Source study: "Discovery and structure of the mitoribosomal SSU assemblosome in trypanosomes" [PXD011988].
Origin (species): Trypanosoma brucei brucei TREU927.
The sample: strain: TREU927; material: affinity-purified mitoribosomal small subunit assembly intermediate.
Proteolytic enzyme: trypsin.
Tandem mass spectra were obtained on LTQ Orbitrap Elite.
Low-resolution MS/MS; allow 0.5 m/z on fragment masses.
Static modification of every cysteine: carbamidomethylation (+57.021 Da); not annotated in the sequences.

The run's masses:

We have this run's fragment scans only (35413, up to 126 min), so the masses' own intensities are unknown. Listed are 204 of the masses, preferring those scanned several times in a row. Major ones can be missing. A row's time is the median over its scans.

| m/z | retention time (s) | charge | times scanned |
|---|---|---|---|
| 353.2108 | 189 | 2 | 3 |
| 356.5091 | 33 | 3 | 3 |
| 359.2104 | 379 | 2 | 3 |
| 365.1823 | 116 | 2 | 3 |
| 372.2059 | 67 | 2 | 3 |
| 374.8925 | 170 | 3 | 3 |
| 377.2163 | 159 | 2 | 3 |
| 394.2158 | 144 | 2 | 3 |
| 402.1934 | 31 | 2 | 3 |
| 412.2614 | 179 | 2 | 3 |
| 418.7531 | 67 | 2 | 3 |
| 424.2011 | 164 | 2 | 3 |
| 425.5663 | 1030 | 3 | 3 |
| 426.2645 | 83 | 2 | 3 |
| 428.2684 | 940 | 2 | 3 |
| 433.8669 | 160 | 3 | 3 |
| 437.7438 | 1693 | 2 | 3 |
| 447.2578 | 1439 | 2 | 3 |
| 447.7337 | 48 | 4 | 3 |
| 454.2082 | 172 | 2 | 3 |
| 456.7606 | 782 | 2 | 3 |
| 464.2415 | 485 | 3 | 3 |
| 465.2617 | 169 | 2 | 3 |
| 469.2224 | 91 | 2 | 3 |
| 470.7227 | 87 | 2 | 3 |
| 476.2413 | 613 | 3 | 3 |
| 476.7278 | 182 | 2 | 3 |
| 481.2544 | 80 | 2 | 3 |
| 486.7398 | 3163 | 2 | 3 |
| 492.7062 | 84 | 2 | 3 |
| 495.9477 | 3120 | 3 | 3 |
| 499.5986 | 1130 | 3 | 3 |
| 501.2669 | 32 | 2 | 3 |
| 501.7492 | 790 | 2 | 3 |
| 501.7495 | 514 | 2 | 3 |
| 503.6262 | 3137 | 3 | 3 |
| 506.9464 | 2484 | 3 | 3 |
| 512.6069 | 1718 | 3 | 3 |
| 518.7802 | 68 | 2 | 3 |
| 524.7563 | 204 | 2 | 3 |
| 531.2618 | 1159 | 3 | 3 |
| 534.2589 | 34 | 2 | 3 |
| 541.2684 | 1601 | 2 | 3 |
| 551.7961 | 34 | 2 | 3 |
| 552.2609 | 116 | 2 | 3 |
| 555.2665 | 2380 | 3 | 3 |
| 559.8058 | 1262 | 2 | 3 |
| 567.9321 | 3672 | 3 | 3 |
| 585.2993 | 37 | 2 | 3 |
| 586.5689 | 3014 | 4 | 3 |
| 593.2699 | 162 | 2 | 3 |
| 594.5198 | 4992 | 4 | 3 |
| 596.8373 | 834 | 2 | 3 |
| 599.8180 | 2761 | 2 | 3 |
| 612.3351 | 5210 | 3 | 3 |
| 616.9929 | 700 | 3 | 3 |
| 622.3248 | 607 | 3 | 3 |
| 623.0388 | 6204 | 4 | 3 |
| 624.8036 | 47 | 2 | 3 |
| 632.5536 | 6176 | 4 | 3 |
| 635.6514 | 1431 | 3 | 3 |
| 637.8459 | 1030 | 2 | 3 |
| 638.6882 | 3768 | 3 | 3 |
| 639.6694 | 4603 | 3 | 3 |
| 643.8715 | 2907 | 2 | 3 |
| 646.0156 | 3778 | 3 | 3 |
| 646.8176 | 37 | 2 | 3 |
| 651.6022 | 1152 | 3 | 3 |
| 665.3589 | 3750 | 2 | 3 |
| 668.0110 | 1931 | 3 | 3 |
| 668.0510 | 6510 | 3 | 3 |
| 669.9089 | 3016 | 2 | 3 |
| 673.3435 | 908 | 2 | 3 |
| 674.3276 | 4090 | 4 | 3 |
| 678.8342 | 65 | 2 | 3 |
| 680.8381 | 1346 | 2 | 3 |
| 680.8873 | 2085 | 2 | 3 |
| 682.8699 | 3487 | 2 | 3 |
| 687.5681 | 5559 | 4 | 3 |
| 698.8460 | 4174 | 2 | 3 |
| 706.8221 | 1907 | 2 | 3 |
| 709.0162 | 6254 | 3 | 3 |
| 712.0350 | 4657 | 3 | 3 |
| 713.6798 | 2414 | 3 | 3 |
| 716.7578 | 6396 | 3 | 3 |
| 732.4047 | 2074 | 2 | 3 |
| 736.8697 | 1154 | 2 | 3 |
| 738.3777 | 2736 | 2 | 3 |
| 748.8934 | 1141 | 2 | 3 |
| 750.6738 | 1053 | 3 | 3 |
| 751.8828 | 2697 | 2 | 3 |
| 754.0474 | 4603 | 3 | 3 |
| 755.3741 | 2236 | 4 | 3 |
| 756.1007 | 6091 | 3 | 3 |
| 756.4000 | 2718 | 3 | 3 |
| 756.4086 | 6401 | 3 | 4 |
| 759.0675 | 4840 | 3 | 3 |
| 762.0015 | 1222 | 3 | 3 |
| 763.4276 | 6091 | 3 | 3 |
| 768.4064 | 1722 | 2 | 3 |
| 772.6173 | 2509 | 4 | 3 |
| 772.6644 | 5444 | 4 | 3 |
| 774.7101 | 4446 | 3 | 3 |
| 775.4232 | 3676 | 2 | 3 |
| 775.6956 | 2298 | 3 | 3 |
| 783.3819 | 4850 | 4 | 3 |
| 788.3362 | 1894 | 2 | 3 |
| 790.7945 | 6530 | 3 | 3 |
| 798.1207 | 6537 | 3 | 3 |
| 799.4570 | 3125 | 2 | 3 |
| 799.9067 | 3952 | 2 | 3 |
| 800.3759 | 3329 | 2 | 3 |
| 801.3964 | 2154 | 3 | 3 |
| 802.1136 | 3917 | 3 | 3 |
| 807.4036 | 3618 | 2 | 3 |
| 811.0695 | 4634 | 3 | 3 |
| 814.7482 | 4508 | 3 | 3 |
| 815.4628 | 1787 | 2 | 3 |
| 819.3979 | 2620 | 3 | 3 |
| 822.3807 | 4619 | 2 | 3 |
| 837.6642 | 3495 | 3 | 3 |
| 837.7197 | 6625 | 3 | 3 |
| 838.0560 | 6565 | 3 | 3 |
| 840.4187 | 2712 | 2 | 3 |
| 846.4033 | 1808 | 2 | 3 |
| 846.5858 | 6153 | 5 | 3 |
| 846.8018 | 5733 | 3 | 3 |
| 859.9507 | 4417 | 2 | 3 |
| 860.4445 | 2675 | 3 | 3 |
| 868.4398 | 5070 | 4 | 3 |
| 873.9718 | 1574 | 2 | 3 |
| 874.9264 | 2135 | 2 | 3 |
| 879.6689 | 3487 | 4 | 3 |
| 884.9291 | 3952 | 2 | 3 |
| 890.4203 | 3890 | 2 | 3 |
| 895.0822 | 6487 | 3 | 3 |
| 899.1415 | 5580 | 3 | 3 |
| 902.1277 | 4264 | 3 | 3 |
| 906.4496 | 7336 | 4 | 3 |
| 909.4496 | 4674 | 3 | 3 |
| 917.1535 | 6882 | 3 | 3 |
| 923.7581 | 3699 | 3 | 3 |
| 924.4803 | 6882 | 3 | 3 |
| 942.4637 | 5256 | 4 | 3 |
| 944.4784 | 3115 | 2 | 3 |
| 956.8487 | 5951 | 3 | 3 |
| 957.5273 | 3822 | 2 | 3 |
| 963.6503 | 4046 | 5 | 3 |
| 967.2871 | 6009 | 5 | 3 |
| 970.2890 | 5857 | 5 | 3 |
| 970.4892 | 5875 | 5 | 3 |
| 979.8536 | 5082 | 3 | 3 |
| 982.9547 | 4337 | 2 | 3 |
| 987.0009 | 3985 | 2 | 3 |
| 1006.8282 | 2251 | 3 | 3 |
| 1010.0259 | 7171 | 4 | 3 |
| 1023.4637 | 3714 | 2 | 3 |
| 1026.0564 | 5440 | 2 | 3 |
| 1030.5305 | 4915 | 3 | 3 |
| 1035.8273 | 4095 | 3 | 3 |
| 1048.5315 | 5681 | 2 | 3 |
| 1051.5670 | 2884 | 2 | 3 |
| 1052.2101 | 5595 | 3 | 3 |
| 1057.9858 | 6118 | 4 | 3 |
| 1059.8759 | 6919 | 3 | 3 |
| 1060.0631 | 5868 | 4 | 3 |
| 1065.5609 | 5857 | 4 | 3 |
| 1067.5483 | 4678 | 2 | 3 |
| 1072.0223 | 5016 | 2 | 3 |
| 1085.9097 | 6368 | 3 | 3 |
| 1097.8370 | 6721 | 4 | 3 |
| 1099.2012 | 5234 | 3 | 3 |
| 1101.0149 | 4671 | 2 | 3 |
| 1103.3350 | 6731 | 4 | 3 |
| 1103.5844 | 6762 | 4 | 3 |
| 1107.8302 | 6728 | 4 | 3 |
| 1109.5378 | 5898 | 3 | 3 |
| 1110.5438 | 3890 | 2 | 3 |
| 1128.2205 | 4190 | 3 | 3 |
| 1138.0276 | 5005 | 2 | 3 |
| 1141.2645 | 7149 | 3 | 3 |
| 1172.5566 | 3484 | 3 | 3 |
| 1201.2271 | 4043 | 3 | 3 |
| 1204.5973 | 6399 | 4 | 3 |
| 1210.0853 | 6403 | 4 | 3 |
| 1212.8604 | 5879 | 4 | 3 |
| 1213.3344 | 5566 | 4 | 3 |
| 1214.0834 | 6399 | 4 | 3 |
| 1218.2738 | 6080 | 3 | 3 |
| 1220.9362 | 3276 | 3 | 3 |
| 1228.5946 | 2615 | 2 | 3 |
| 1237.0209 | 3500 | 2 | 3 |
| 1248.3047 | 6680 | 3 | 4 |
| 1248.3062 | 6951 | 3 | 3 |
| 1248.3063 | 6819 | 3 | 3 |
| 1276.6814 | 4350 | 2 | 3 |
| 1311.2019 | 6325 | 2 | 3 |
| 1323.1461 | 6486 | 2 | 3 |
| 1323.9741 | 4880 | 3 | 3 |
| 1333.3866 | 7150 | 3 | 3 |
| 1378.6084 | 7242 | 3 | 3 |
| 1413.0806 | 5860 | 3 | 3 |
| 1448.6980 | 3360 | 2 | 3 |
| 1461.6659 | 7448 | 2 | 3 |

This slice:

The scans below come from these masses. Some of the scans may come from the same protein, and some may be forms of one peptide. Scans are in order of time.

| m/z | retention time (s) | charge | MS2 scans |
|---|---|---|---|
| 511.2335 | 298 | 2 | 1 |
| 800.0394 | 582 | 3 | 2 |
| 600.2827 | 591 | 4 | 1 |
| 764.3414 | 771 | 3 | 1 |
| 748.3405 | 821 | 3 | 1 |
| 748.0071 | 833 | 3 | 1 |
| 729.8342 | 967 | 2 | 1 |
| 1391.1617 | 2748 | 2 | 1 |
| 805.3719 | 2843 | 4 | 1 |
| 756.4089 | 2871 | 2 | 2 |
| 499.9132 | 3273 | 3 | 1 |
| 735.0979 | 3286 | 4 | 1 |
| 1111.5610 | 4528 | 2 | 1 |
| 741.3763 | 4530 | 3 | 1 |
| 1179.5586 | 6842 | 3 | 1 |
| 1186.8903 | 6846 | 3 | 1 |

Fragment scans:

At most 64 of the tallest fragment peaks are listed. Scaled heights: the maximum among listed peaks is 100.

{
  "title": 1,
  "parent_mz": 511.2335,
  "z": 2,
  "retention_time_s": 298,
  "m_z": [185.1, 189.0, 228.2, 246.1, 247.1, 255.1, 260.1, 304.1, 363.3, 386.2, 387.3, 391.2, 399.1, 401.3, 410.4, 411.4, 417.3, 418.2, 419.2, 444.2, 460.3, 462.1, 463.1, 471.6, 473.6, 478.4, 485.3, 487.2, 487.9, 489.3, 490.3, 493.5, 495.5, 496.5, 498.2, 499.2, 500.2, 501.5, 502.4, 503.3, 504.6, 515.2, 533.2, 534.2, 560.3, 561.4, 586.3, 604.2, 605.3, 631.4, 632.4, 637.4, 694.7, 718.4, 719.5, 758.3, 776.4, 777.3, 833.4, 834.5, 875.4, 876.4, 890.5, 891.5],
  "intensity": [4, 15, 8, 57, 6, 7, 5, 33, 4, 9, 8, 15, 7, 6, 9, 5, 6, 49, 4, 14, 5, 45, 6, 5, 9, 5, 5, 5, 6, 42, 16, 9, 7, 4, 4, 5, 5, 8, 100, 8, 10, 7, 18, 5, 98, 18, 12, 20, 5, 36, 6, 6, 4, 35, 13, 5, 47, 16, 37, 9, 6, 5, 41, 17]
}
Explained peaks:
189.0: b2
228.2: y2-H2O
246.1: y2
304.1: b3
391.2: b4
401.3: y4-NH3
417.3: y9^2+
418.2: y4
419.2: y4 M+1
444.2: b5-H2O
462.1: b5
463.1: b5 M+1
489.3: y5
490.3: y5 M+1
502.4: parent-H2O^2+
515.2: b6-H2O
533.2: b6
534.2: b6 M+1
560.3: y6
561.4: y6 M+1
586.3: b7-H2O
604.2: b7
605.3: b7 M+1
631.4: y7
632.4: y7 M+1
718.4: y8
719.5: y8 M+1
758.3: b9-H2O
776.4: b9
777.3: b9 M+1
833.4: y9
834.5: y9 M+1
875.4: b10
890.5: y10
891.5: y10 M+1
Top candidate: MGDSAAAGDVK
Probability correct: 99%
From: Mitochondrial glycoprotein-like protein (Tb07.21H15.310, Q57XS8)

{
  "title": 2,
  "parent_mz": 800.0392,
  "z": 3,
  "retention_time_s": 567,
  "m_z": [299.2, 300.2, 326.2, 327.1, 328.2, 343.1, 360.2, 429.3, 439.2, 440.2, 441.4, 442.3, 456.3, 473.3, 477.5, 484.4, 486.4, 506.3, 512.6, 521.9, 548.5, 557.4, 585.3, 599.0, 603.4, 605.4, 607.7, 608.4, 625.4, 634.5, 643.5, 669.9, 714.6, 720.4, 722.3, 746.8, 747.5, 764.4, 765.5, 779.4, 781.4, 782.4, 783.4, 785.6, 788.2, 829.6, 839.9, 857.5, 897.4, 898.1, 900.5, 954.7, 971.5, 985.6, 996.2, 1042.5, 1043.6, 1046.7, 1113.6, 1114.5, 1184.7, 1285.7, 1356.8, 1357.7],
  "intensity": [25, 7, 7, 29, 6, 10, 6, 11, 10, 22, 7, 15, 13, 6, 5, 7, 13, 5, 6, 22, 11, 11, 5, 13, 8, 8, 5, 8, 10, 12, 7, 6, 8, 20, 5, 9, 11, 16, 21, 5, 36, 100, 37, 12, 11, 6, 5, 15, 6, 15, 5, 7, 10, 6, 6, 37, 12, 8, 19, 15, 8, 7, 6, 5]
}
Explained peaks:
429.3: y8^2+ or y13^3+
473.3: y5-H2O
486.4: b10^2+
521.9: b11^2+ or y10^2+
548.5: b12-H2O^2+
557.4: b12^2+ or y11^2+
585.3: b6-H2O
599.0: b13-H2O^2+ or b19^3+
603.4: b6
605.4: y6
634.5: b14-H2O^2+ or y13-H2O^2+
714.6: y15^2+
720.4: y7
785.6: y17^2+
829.6: b8
839.9: b18^2+
857.5: y8
897.4: b19^2+
900.5: b9
954.7: b20^2+
971.5: b10
985.6: y9
1042.5: y10 or b11
1046.7: b22-H2O^2+
1113.6: y11 or b12
1184.7: y12
Top candidate: RSGNTSPEAAAATAAGQHDNTTGGR
Probability correct: 99%
From: Mitochondrial glycoprotein-like protein (Tb07.21H15.310, Q57XS8)

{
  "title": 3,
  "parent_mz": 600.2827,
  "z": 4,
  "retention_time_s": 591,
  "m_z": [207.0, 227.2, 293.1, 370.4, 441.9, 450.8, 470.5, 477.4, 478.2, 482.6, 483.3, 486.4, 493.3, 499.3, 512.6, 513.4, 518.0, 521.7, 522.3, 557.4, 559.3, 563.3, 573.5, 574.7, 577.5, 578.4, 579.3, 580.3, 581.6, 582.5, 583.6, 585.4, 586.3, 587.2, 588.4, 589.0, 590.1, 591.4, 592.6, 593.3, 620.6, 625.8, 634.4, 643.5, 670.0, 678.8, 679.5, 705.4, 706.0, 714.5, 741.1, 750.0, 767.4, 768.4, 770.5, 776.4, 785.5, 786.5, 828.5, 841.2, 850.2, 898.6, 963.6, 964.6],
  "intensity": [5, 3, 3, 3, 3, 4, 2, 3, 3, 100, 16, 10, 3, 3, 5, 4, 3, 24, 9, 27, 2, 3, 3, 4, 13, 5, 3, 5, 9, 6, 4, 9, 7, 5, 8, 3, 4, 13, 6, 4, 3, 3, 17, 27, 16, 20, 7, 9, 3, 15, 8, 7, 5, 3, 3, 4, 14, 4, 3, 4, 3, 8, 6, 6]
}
The same neutral mass as scan 2, in a different charge state and at about the same time. Recurring here: that scan's b10^2+, y15^2+ and y17^2+.
Explained peaks:
486.4: b10^2+
521.7: b11^2+ or y10^2+
557.4: b12^2+ or y11^2+
634.4: b14-H2O^2+ or y13-H2O^2+
643.5: y13^2+ or b14^2+
670.0: b15-H2O^2+ or y14-H2O^2+
678.8: y14^2+ or b15^2+
705.4: y15-H2O^2+
714.5: y15^2+
750.0: y16^2+
785.5: y17^2+
898.6: y19^2+
Top candidate: RSGNTSPEAAAATAAGQHDNTTGGR
Probability correct: 99%
From: Mitochondrial glycoprotein-like protein (Tb07.21H15.310, Q57XS8)

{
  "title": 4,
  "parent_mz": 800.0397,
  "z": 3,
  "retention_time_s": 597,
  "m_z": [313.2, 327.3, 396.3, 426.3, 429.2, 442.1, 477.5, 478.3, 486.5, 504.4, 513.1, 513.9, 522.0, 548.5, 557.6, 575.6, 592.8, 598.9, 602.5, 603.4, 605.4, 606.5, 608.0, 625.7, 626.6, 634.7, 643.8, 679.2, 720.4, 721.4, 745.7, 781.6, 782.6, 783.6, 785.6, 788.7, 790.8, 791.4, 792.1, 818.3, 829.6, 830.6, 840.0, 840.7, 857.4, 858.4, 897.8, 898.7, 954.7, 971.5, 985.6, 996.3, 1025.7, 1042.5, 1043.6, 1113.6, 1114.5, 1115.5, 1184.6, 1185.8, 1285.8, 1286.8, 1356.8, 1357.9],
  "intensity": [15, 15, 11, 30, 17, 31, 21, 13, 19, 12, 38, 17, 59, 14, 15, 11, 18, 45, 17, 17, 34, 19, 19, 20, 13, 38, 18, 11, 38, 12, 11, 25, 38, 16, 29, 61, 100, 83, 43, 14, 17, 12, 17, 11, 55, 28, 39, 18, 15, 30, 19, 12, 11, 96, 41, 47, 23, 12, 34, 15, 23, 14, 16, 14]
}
The same precursor as scan 2 and at about the same time. The peaks in common include scan 2's b19^2+, b20^2+, y6, y7, y8, y9, y12 and y17^2+.
Explained peaks:
429.2: y8^2+ or y13^3+
486.5: b10^2+
522.0: b11^2+ or y10^2+
557.6: b12^2+ or y11^2+
592.8: y12^2+
598.9: b19^3+ or b13-H2O^2+
603.4: b6
605.4: y6
608.0: b13^2+
679.2: y14^2+ or b15^2+
720.4: y7
721.4: y7 M+1
785.6: y17^2+
829.6: b8
840.0: b18^2+
857.4: y8
858.4: y8 M+1
897.8: b19^2+
954.7: b20^2+
971.5: b10
985.6: y9
1042.5: y10 or b11
1113.6: y11 or b12
1184.6: y12
1185.8: y12 M+1
1285.8: b14 or y13
1356.8: b15 or y14
Top candidate: RSGNTSPEAAAATAAGQHDNTTGGR
Probability correct: 99%
From: Mitochondrial glycoprotein-like protein (Tb07.21H15.310, Q57XS8)

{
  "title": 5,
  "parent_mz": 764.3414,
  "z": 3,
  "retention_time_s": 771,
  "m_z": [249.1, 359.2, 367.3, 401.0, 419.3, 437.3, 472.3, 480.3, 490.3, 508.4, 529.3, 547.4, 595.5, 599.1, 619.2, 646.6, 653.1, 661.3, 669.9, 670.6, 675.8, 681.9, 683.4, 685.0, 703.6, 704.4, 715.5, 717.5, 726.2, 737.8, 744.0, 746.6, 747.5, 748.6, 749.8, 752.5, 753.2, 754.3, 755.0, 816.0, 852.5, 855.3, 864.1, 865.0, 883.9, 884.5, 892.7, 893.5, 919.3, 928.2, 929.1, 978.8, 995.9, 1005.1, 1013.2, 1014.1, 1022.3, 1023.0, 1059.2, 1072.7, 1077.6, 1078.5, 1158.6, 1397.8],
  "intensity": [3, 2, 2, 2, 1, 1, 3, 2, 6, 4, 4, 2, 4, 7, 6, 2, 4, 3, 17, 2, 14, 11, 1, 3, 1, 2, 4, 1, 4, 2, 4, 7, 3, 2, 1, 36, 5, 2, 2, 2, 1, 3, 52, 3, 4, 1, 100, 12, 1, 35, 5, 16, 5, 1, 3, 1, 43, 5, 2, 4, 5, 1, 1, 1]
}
Explained peaks:
249.1: b2
490.3: b5-H2O
508.4: b5
595.5: y17^3+
619.2: y18^3+
669.9: b14^2+
675.8: y13-H2O^2+ or y20-H2O^3+
681.9: y20^3+
685.0: y13^2+
715.5: y21^3+
864.1: y16^2+
892.7: y17^2+
928.2: y18^2+
978.8: y19^2+
1022.3: y20^2+ or b20^2+
Top candidate: FTSTAGPTCGDGGETYKSEPTK
Probability correct: 90%
From: Mitochondrial glycoprotein-like protein (Tb07.21H15.310, Q57XS8)

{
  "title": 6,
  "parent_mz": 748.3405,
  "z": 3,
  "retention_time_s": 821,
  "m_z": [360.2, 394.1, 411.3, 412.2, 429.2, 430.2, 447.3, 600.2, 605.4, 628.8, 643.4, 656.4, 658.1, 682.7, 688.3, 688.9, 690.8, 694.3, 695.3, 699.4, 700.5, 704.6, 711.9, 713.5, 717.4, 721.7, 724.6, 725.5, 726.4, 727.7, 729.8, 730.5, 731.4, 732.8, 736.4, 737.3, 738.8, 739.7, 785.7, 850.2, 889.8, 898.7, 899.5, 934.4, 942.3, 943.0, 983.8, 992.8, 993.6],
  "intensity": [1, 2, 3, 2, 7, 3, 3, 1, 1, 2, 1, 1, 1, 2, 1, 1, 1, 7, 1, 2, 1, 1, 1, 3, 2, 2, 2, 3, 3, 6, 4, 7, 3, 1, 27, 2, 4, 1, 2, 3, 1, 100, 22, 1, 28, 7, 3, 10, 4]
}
Explained peaks:
447.3: b5
726.4: b8-H2O
850.2: y18^2+
898.7: y19^2+
942.3: y20^2+
992.8: y21^2+
Top candidate: SGNTSPEAAAATAAGQHDNTTGGR at M+1
Probability correct: 80%
Other candidates: SGNTSPEAAAATAAGQHDN[Deamidated]TTGGR (5%); other (15%)
From: Mitochondrial glycoprotein-like protein (Tb07.21H15.310, Q57XS8)

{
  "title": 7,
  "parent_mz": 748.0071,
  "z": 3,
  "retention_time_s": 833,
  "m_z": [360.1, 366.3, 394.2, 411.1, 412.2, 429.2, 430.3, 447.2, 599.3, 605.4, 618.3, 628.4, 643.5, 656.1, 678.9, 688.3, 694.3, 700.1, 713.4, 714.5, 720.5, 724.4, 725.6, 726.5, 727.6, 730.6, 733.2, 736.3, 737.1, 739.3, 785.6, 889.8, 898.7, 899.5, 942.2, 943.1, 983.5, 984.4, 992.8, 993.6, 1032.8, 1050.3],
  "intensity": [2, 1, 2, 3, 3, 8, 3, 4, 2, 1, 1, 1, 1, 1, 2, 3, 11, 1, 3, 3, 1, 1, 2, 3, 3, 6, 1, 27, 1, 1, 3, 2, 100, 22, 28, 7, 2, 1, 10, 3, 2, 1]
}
Against scan 2, the neutral mass is about 156.10 Da lighter. The peaks in common include scan 2's y15^2+ and y17^2+. Moved by the same mass: that scan's b6 to 447.2 (b5 here).
Explained peaks:
447.2: b5
678.9: y14^2+
714.5: y15^2+
785.6: y17^2+
898.7: y19^2+
942.2: y20^2+
992.8: y21^2+
Top candidate: SGNTSPEAAAATAAGQHDNTTGGR
Probability correct: 90%
From: Mitochondrial glycoprotein-like protein (Tb07.21H15.310, Q57XS8)

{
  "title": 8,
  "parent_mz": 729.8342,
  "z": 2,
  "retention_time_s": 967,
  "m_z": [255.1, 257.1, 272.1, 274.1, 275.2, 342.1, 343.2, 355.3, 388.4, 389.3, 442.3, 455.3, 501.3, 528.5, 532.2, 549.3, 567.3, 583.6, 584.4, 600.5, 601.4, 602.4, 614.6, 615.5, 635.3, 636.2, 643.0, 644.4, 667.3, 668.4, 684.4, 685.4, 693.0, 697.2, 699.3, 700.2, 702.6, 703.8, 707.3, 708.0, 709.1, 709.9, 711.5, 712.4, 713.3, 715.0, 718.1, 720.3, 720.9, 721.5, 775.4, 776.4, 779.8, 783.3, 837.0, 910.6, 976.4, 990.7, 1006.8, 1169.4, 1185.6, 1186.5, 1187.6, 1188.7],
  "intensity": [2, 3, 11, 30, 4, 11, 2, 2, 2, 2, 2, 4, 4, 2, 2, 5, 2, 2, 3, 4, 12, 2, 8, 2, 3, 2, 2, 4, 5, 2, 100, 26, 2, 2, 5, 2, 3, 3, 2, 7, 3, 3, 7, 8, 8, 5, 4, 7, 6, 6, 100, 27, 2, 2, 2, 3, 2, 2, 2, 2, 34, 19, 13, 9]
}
Explained peaks:
255.1: b2-NH3
257.1: y2-NH3
272.1: b2
274.1: y2
388.4: y6^2+
549.3: y4
667.3: b6-NH3
668.4: b6-NH3 M+1
684.4: b6
685.4: b6 M+1
720.9: parent-H2O^2+
775.4: y6
776.4: y6 M+1
910.6: b8
1185.6: b10
1186.5: b10 M+1
Top candidate: RDPSLDPECDVR
Probability correct: 99%
From: Mitochondrial glycoprotein-like protein (Tb07.21H15.310, Q57XS8)

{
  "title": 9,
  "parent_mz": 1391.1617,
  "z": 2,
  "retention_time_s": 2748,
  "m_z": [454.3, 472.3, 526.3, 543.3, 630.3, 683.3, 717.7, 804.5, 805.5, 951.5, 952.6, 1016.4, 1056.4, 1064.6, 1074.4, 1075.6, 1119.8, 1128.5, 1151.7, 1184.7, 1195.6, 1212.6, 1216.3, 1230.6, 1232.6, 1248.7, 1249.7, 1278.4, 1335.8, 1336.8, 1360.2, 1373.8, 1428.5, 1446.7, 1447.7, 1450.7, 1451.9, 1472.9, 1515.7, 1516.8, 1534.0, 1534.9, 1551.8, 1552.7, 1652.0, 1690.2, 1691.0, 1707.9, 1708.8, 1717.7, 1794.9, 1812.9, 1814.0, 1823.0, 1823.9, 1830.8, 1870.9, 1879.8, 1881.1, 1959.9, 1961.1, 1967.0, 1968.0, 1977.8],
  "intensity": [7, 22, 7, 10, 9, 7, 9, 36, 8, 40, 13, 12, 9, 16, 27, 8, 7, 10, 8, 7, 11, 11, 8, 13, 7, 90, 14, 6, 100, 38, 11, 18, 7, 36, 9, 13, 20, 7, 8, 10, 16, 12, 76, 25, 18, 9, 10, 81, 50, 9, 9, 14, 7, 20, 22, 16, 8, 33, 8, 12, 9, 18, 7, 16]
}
Explained peaks:
454.3: y4-H2O
472.3: y4
543.3: b6 or y5
630.3: y6
683.3: b8-H2O
804.5: y8
805.5: y8 M+1
951.5: y9
952.6: y9 M+1
1056.4: b12-H2O
1064.6: y10
1074.4: b12
1075.6: b12 M+1
1151.7: y11
1184.7: y24^2+
1212.6: b14-H2O
1230.6: b14
1248.7: y12
1249.7: y12 M+1
1335.8: y13
1336.8: y13 M+1
1428.5: b16-H2O
1446.7: b16
1447.7: b16 M+1
1450.7: y14
1515.7: b17-H2O
1516.8: b17-NH3
1551.8: y15
1552.7: y15 M+1
1707.9: y17
1708.8: y17 M+1
1717.7: b19
1812.9: b20-H2O
1814.0: b20-H2O M+1
1823.0: y18
1823.9: y18 M+1
1830.8: b20
1879.8: y19
1959.9: b21-H2O
1961.1: b21-H2O M+1
1967.0: y20
1968.0: y20 M+1
1977.8: b21
Top candidate: VGASVEGTNSGN[Deamidated]GVTDSPSLFSSSAPTVR
Probability correct: 98%
From: Mitochondrial glycoprotein-like protein (Tb07.21H15.310, Q57XS8)

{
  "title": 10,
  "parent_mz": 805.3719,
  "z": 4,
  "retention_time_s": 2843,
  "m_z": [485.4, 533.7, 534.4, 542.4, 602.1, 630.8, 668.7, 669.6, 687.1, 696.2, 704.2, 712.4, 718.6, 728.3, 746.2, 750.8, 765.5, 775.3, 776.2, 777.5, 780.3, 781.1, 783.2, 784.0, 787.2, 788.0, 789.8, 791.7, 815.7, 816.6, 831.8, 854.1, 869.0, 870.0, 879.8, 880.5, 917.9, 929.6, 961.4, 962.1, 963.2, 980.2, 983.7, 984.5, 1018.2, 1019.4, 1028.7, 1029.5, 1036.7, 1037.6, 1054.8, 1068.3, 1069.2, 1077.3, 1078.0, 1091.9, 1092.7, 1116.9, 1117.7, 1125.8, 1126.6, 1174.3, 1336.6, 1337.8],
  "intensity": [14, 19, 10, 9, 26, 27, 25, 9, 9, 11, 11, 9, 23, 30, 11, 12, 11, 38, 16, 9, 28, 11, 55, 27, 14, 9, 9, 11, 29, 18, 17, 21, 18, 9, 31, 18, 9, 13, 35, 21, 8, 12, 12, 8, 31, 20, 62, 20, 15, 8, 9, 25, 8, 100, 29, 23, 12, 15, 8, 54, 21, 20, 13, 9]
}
Explained peaks:
485.4: b8^2+
542.4: y4
630.8: b11^2+
718.6: y19^3+
728.3: y6
775.3: b6
776.2: b6 M+1
783.2: y21^3+
869.0: y23^3+
929.6: y16^2+
980.2: y17^2+
983.7: y9
984.5: y9 M+1
1028.7: y18^2+
1077.3: y19^2+
1125.8: y20^2+
1174.3: y21^2+
1336.6: y12-H2O
1337.8: y12-H2O M+1
Top candidate: LDKEECPPPPPTGWEMYHAPGTSVFYGR
Probability correct: 90%
From: Mitochondrial glycoprotein-like protein (Tb07.21H15.310, Q57XS8)

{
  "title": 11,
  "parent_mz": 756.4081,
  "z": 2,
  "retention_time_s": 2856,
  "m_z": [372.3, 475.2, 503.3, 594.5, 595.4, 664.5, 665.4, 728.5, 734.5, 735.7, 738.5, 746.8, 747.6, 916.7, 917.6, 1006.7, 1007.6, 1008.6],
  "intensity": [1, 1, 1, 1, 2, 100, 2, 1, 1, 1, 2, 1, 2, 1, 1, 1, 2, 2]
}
Explained peaks:
664.5: y12^2+
Top candidate: ALPPSDFPENALLK
Probability correct: 60%
Other candidates: other (40%)
From: Mitochondrial glycoprotein-like protein (Tb07.21H15.310, Q57XS8), if the peptide is right

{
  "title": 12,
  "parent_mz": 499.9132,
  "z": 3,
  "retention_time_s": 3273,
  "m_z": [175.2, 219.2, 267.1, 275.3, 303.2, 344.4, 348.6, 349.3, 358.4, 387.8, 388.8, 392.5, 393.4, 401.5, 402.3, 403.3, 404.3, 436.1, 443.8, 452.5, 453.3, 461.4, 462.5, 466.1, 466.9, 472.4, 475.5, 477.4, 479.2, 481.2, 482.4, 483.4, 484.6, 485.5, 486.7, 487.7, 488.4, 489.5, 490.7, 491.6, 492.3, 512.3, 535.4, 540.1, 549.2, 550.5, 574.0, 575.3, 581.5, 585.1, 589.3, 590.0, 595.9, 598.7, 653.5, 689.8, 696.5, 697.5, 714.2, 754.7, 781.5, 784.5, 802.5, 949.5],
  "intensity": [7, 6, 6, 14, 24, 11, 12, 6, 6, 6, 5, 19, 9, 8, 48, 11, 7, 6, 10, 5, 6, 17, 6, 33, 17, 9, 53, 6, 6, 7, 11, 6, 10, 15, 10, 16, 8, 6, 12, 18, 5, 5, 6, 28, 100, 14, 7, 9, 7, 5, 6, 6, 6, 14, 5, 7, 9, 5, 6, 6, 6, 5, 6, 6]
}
Explained peaks:
175.2: y1
275.3: y4^2+
303.2: y2
358.4: b6^2+
392.5: y6^2+
402.3: y3
403.3: y3 M+1
466.1: y7^2+
475.5: b8^2+
549.2: y4
598.7: b10^2+
696.5: y5
697.5: y5 M+1
802.5: b7
949.5: b8
Top candidate: GEHFPFSFFVQR
Probability correct: 99%
From: Mitochondrial glycoprotein-like protein (Tb07.21H15.310, Q57XS8)

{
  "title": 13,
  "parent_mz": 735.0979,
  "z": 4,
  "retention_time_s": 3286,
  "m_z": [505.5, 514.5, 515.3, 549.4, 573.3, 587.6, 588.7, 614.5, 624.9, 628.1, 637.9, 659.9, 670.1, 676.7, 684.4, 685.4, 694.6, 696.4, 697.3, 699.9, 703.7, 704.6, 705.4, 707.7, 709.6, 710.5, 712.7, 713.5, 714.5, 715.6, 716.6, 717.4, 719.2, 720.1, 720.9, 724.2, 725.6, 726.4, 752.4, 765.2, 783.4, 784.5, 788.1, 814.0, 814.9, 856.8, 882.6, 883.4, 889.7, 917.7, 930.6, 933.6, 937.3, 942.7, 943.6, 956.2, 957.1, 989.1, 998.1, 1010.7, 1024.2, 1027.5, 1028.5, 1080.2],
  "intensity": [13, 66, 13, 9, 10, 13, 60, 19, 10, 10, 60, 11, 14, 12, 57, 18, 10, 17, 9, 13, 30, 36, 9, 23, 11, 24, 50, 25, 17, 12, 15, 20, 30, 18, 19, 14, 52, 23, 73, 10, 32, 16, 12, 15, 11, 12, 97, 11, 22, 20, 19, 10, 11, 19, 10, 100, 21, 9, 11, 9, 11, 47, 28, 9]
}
Explained peaks:
514.5: y8^2+
549.4: y4
588.7: b15^3+
637.9: b16^3+
684.4: b6
685.4: b6 M+1
696.4: y5
697.3: y5 M+1
719.2: b18^3+
720.9: b12^2+ or y11^2+
752.4: y18^3+
783.4: y6
784.5: y6 M+1
814.0: b14^2+
882.6: b15^2+
930.6: y7
956.2: b16^2+
1027.5: y8
1028.5: y8 M+1
Top candidate: RDPSLDPECDVRGEHFPFSFFVQR
Probability correct: 99%
From: Mitochondrial glycoprotein-like protein (Tb07.21H15.310, Q57XS8)

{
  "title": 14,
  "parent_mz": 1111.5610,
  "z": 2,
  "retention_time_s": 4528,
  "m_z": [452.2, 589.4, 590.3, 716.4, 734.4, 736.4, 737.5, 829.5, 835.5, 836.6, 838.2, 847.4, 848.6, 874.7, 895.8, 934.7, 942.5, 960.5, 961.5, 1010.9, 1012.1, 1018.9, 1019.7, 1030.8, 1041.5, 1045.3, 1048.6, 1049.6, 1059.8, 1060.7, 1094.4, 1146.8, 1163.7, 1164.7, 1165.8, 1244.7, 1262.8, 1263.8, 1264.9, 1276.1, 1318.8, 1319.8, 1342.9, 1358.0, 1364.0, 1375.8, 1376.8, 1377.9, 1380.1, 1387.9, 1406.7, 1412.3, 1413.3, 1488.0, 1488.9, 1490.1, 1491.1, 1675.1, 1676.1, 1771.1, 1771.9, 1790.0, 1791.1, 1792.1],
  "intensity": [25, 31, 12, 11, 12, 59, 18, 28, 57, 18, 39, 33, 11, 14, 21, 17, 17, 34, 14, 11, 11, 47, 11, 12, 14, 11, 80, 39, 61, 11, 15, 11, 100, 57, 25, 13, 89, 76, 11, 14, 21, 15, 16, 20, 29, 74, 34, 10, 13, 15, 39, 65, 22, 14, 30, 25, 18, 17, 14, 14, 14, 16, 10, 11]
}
Explained peaks:
452.2: y4
589.4: y5
590.3: y5 M+1
716.4: b7-H2O
734.4: b7
736.4: y6
737.5: y6 M+1
829.5: b8-H2O
835.5: y7
836.6: y7 M+1
838.2: y15^2+
847.4: b8
848.6: b8 M+1
895.8: y16^2+
942.5: b9-H2O
960.5: b9
961.5: b9 M+1
1018.9: y18^2+
1041.5: b10-H2O
1048.6: y9
1049.6: y9 M+1
1163.7: y10
1164.7: y10 M+1
1244.7: y11-H2O
1262.8: y11
1263.8: y11 M+1
1375.8: y12
1376.8: y12 M+1
1488.9: y13
1490.1: y13 M+1
1675.1: y15
1676.1: y15 M+1
1771.1: b16
1771.9: b16 M+1
1790.0: y16
1791.1: y16 M+1
Top candidate: ADFVDGELLVDNVVFHGTFK
Probability correct: 99%
From: Mitochondrial glycoprotein-like protein (Tb07.21H15.310, Q57XS8)

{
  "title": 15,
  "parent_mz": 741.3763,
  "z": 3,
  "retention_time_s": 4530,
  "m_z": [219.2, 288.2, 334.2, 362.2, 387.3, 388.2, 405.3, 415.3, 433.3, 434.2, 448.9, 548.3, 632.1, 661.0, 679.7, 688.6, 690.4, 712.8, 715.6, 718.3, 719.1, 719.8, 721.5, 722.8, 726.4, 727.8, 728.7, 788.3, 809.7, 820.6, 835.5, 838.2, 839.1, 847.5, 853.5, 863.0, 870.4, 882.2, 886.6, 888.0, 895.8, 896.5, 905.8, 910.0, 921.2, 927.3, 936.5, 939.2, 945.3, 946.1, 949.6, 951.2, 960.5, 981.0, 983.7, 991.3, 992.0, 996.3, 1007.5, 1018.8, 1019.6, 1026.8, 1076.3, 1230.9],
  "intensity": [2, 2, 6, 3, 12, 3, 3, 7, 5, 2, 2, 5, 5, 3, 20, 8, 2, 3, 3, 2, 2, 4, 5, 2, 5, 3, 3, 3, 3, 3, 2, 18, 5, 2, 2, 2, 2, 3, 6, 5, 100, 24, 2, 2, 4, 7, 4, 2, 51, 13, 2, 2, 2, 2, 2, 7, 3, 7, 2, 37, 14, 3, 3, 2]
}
The same neutral mass as scan 14, at another charge and at about the same time. The peaks in common include scan 14's b8, b9, y7, y15^2+, y16^2+ and y18^2+.
Explained peaks:
334.2: b3
415.3: b4-H2O
433.3: b4
434.2: b4 M+1
548.3: b5
632.1: y11^2+
679.7: y18^3+ or y12-H2O^2+
688.6: y12^2+
718.3: y6-H2O
809.7: y14^2+
835.5: y7
838.2: y15^2+
847.5: b8
895.8: y16^2+
945.3: y17^2+
960.5: b9
1018.8: y18^2+
1076.3: y19^2+
Top candidate: ADFVDGELLVDNVVFHGTFK
Probability correct: 90%
From: Mitochondrial glycoprotein-like protein (Tb07.21H15.310, Q57XS8)

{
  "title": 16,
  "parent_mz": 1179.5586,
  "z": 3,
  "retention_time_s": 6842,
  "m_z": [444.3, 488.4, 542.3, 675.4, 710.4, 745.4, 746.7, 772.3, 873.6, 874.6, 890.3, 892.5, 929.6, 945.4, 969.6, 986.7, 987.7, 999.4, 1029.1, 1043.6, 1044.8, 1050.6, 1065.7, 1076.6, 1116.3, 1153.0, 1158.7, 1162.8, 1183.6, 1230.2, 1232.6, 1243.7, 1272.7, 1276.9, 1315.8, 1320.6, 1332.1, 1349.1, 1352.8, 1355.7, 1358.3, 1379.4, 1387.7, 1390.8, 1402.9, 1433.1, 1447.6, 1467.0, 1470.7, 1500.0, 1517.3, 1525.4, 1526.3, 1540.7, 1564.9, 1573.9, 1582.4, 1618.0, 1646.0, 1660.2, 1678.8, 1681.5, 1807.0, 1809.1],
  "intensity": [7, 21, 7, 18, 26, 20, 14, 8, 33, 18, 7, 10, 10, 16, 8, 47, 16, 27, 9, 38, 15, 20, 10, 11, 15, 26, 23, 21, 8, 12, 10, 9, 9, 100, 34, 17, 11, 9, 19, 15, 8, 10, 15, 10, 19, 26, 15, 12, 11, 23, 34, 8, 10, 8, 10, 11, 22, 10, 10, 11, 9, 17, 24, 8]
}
Explained peaks:
488.4: y4
542.3: b9^2+
745.4: y6
873.6: y7
874.6: y7 M+1
890.3: b16^2+
969.6: y8-NH3 or b8-NH3
986.7: y8
987.7: y8 M+1
1043.6: y9
1044.8: y9 M+1
1158.7: y10
1352.8: y12-H2O
1387.7: b25-H2O^2+
1525.4: b27^2+
Top candidate: YNNIFNGYPGPNLDEAEEEVLDGLQAWLAER
Probability correct: 60%
Other candidates: other (40%)
From: Mitochondrial glycoprotein-like protein (Tb07.21H15.310, Q57XS8), if the peptide is right

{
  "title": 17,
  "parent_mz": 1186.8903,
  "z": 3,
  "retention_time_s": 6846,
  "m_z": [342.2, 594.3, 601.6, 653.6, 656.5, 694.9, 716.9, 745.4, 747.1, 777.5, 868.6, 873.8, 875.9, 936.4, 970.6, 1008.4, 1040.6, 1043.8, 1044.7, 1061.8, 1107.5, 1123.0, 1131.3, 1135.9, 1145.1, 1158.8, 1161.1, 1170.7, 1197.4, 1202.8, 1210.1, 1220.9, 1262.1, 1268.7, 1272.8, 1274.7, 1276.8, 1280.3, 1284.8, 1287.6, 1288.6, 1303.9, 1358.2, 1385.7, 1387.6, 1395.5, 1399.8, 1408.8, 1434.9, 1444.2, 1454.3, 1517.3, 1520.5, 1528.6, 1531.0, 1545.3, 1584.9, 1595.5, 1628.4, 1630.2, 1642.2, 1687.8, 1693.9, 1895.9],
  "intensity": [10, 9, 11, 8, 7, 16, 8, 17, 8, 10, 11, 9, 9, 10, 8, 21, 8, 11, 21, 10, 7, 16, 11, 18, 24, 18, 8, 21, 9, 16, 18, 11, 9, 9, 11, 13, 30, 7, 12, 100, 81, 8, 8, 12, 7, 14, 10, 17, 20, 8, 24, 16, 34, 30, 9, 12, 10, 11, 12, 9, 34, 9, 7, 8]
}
Explained peaks:
656.5: y5-H2O
745.4: y6
970.6: y17-H2O^2+
1158.8: y10
1210.1: y21^2+
1454.3: y26^2+
1628.4: b29^2+
Top candidate: YNNIFNGYPGPNLDEAEEEVLDGLQAWLAER, carrying a sodium ion in place of a proton (+21.982 Da) at an undetermined site
Probability correct: 40%
Other candidates: other (60%)
From: Mitochondrial glycoprotein-like protein (Tb07.21H15.310, Q57XS8), if the peptide is right

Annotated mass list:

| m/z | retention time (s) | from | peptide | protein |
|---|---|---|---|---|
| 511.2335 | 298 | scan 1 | MGDSAAAGDVK | Tb07.21H15.310 |
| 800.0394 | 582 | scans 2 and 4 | RSGNTSPEAAAATAAGQHDNTTGGR | Tb07.21H15.310 |
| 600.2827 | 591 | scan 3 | RSGNTSPEAAAATAAGQHDNTTGGR | Tb07.21H15.310 |
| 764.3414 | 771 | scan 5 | FTSTAGPTCGDGGETYKSEPTK | Tb07.21H15.310 |
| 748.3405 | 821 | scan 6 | SGNTSPEAAAATAAGQHDNTTGGR at M+1 (uncertain) | Tb07.21H15.310 |
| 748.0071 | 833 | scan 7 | SGNTSPEAAAATAAGQHDNTTGGR | Tb07.21H15.310 |
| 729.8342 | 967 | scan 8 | RDPSLDPECDVR | Tb07.21H15.310 |
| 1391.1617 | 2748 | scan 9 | VGASVEGTNSGN[Deamidated]GVTDSPSLFSSSAPTVR | Tb07.21H15.310 |
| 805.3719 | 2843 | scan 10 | LDKEECPPPPPTGWEMYHAPGTSVFYGR | Tb07.21H15.310 |
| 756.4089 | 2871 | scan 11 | ALPPSDFPENALLK (uncertain) | Tb07.21H15.310, if the peptide is right |
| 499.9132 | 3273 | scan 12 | GEHFPFSFFVQR | Tb07.21H15.310 |
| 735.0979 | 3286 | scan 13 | RDPSLDPECDVRGEHFPFSFFVQR | Tb07.21H15.310 |
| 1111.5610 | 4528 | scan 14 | ADFVDGELLVDNVVFHGTFK | Tb07.21H15.310 |
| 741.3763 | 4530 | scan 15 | ADFVDGELLVDNVVFHGTFK | Tb07.21H15.310 |
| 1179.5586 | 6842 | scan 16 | YNNIFNGYPGPNLDEAEEEVLDGLQAWLAER (uncertain) | Tb07.21H15.310, if the peptide is right |
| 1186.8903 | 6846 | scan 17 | YNNIFNGYPGPNLDEAEEEVLDGLQAWLAER plus a sodium ion in place of a proton (+21.982 Da), site not determined (only a guess) | Tb07.21H15.310, if the peptide is right |

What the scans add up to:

- Scans 1, 2, 3, 4, 5, 6, 7, 8, 9, 10, 12, 13, 14 and 15: 10 peptides of Mitochondrial glycoprotein-like protein (Tb07.21H15.310, Q57XS8). These scans cover residues 39-89, 118-145, 173-196, 212-222, 248-267 and 275-299 of its 372 residues. Scans 11, 16 and 17 may belong here too.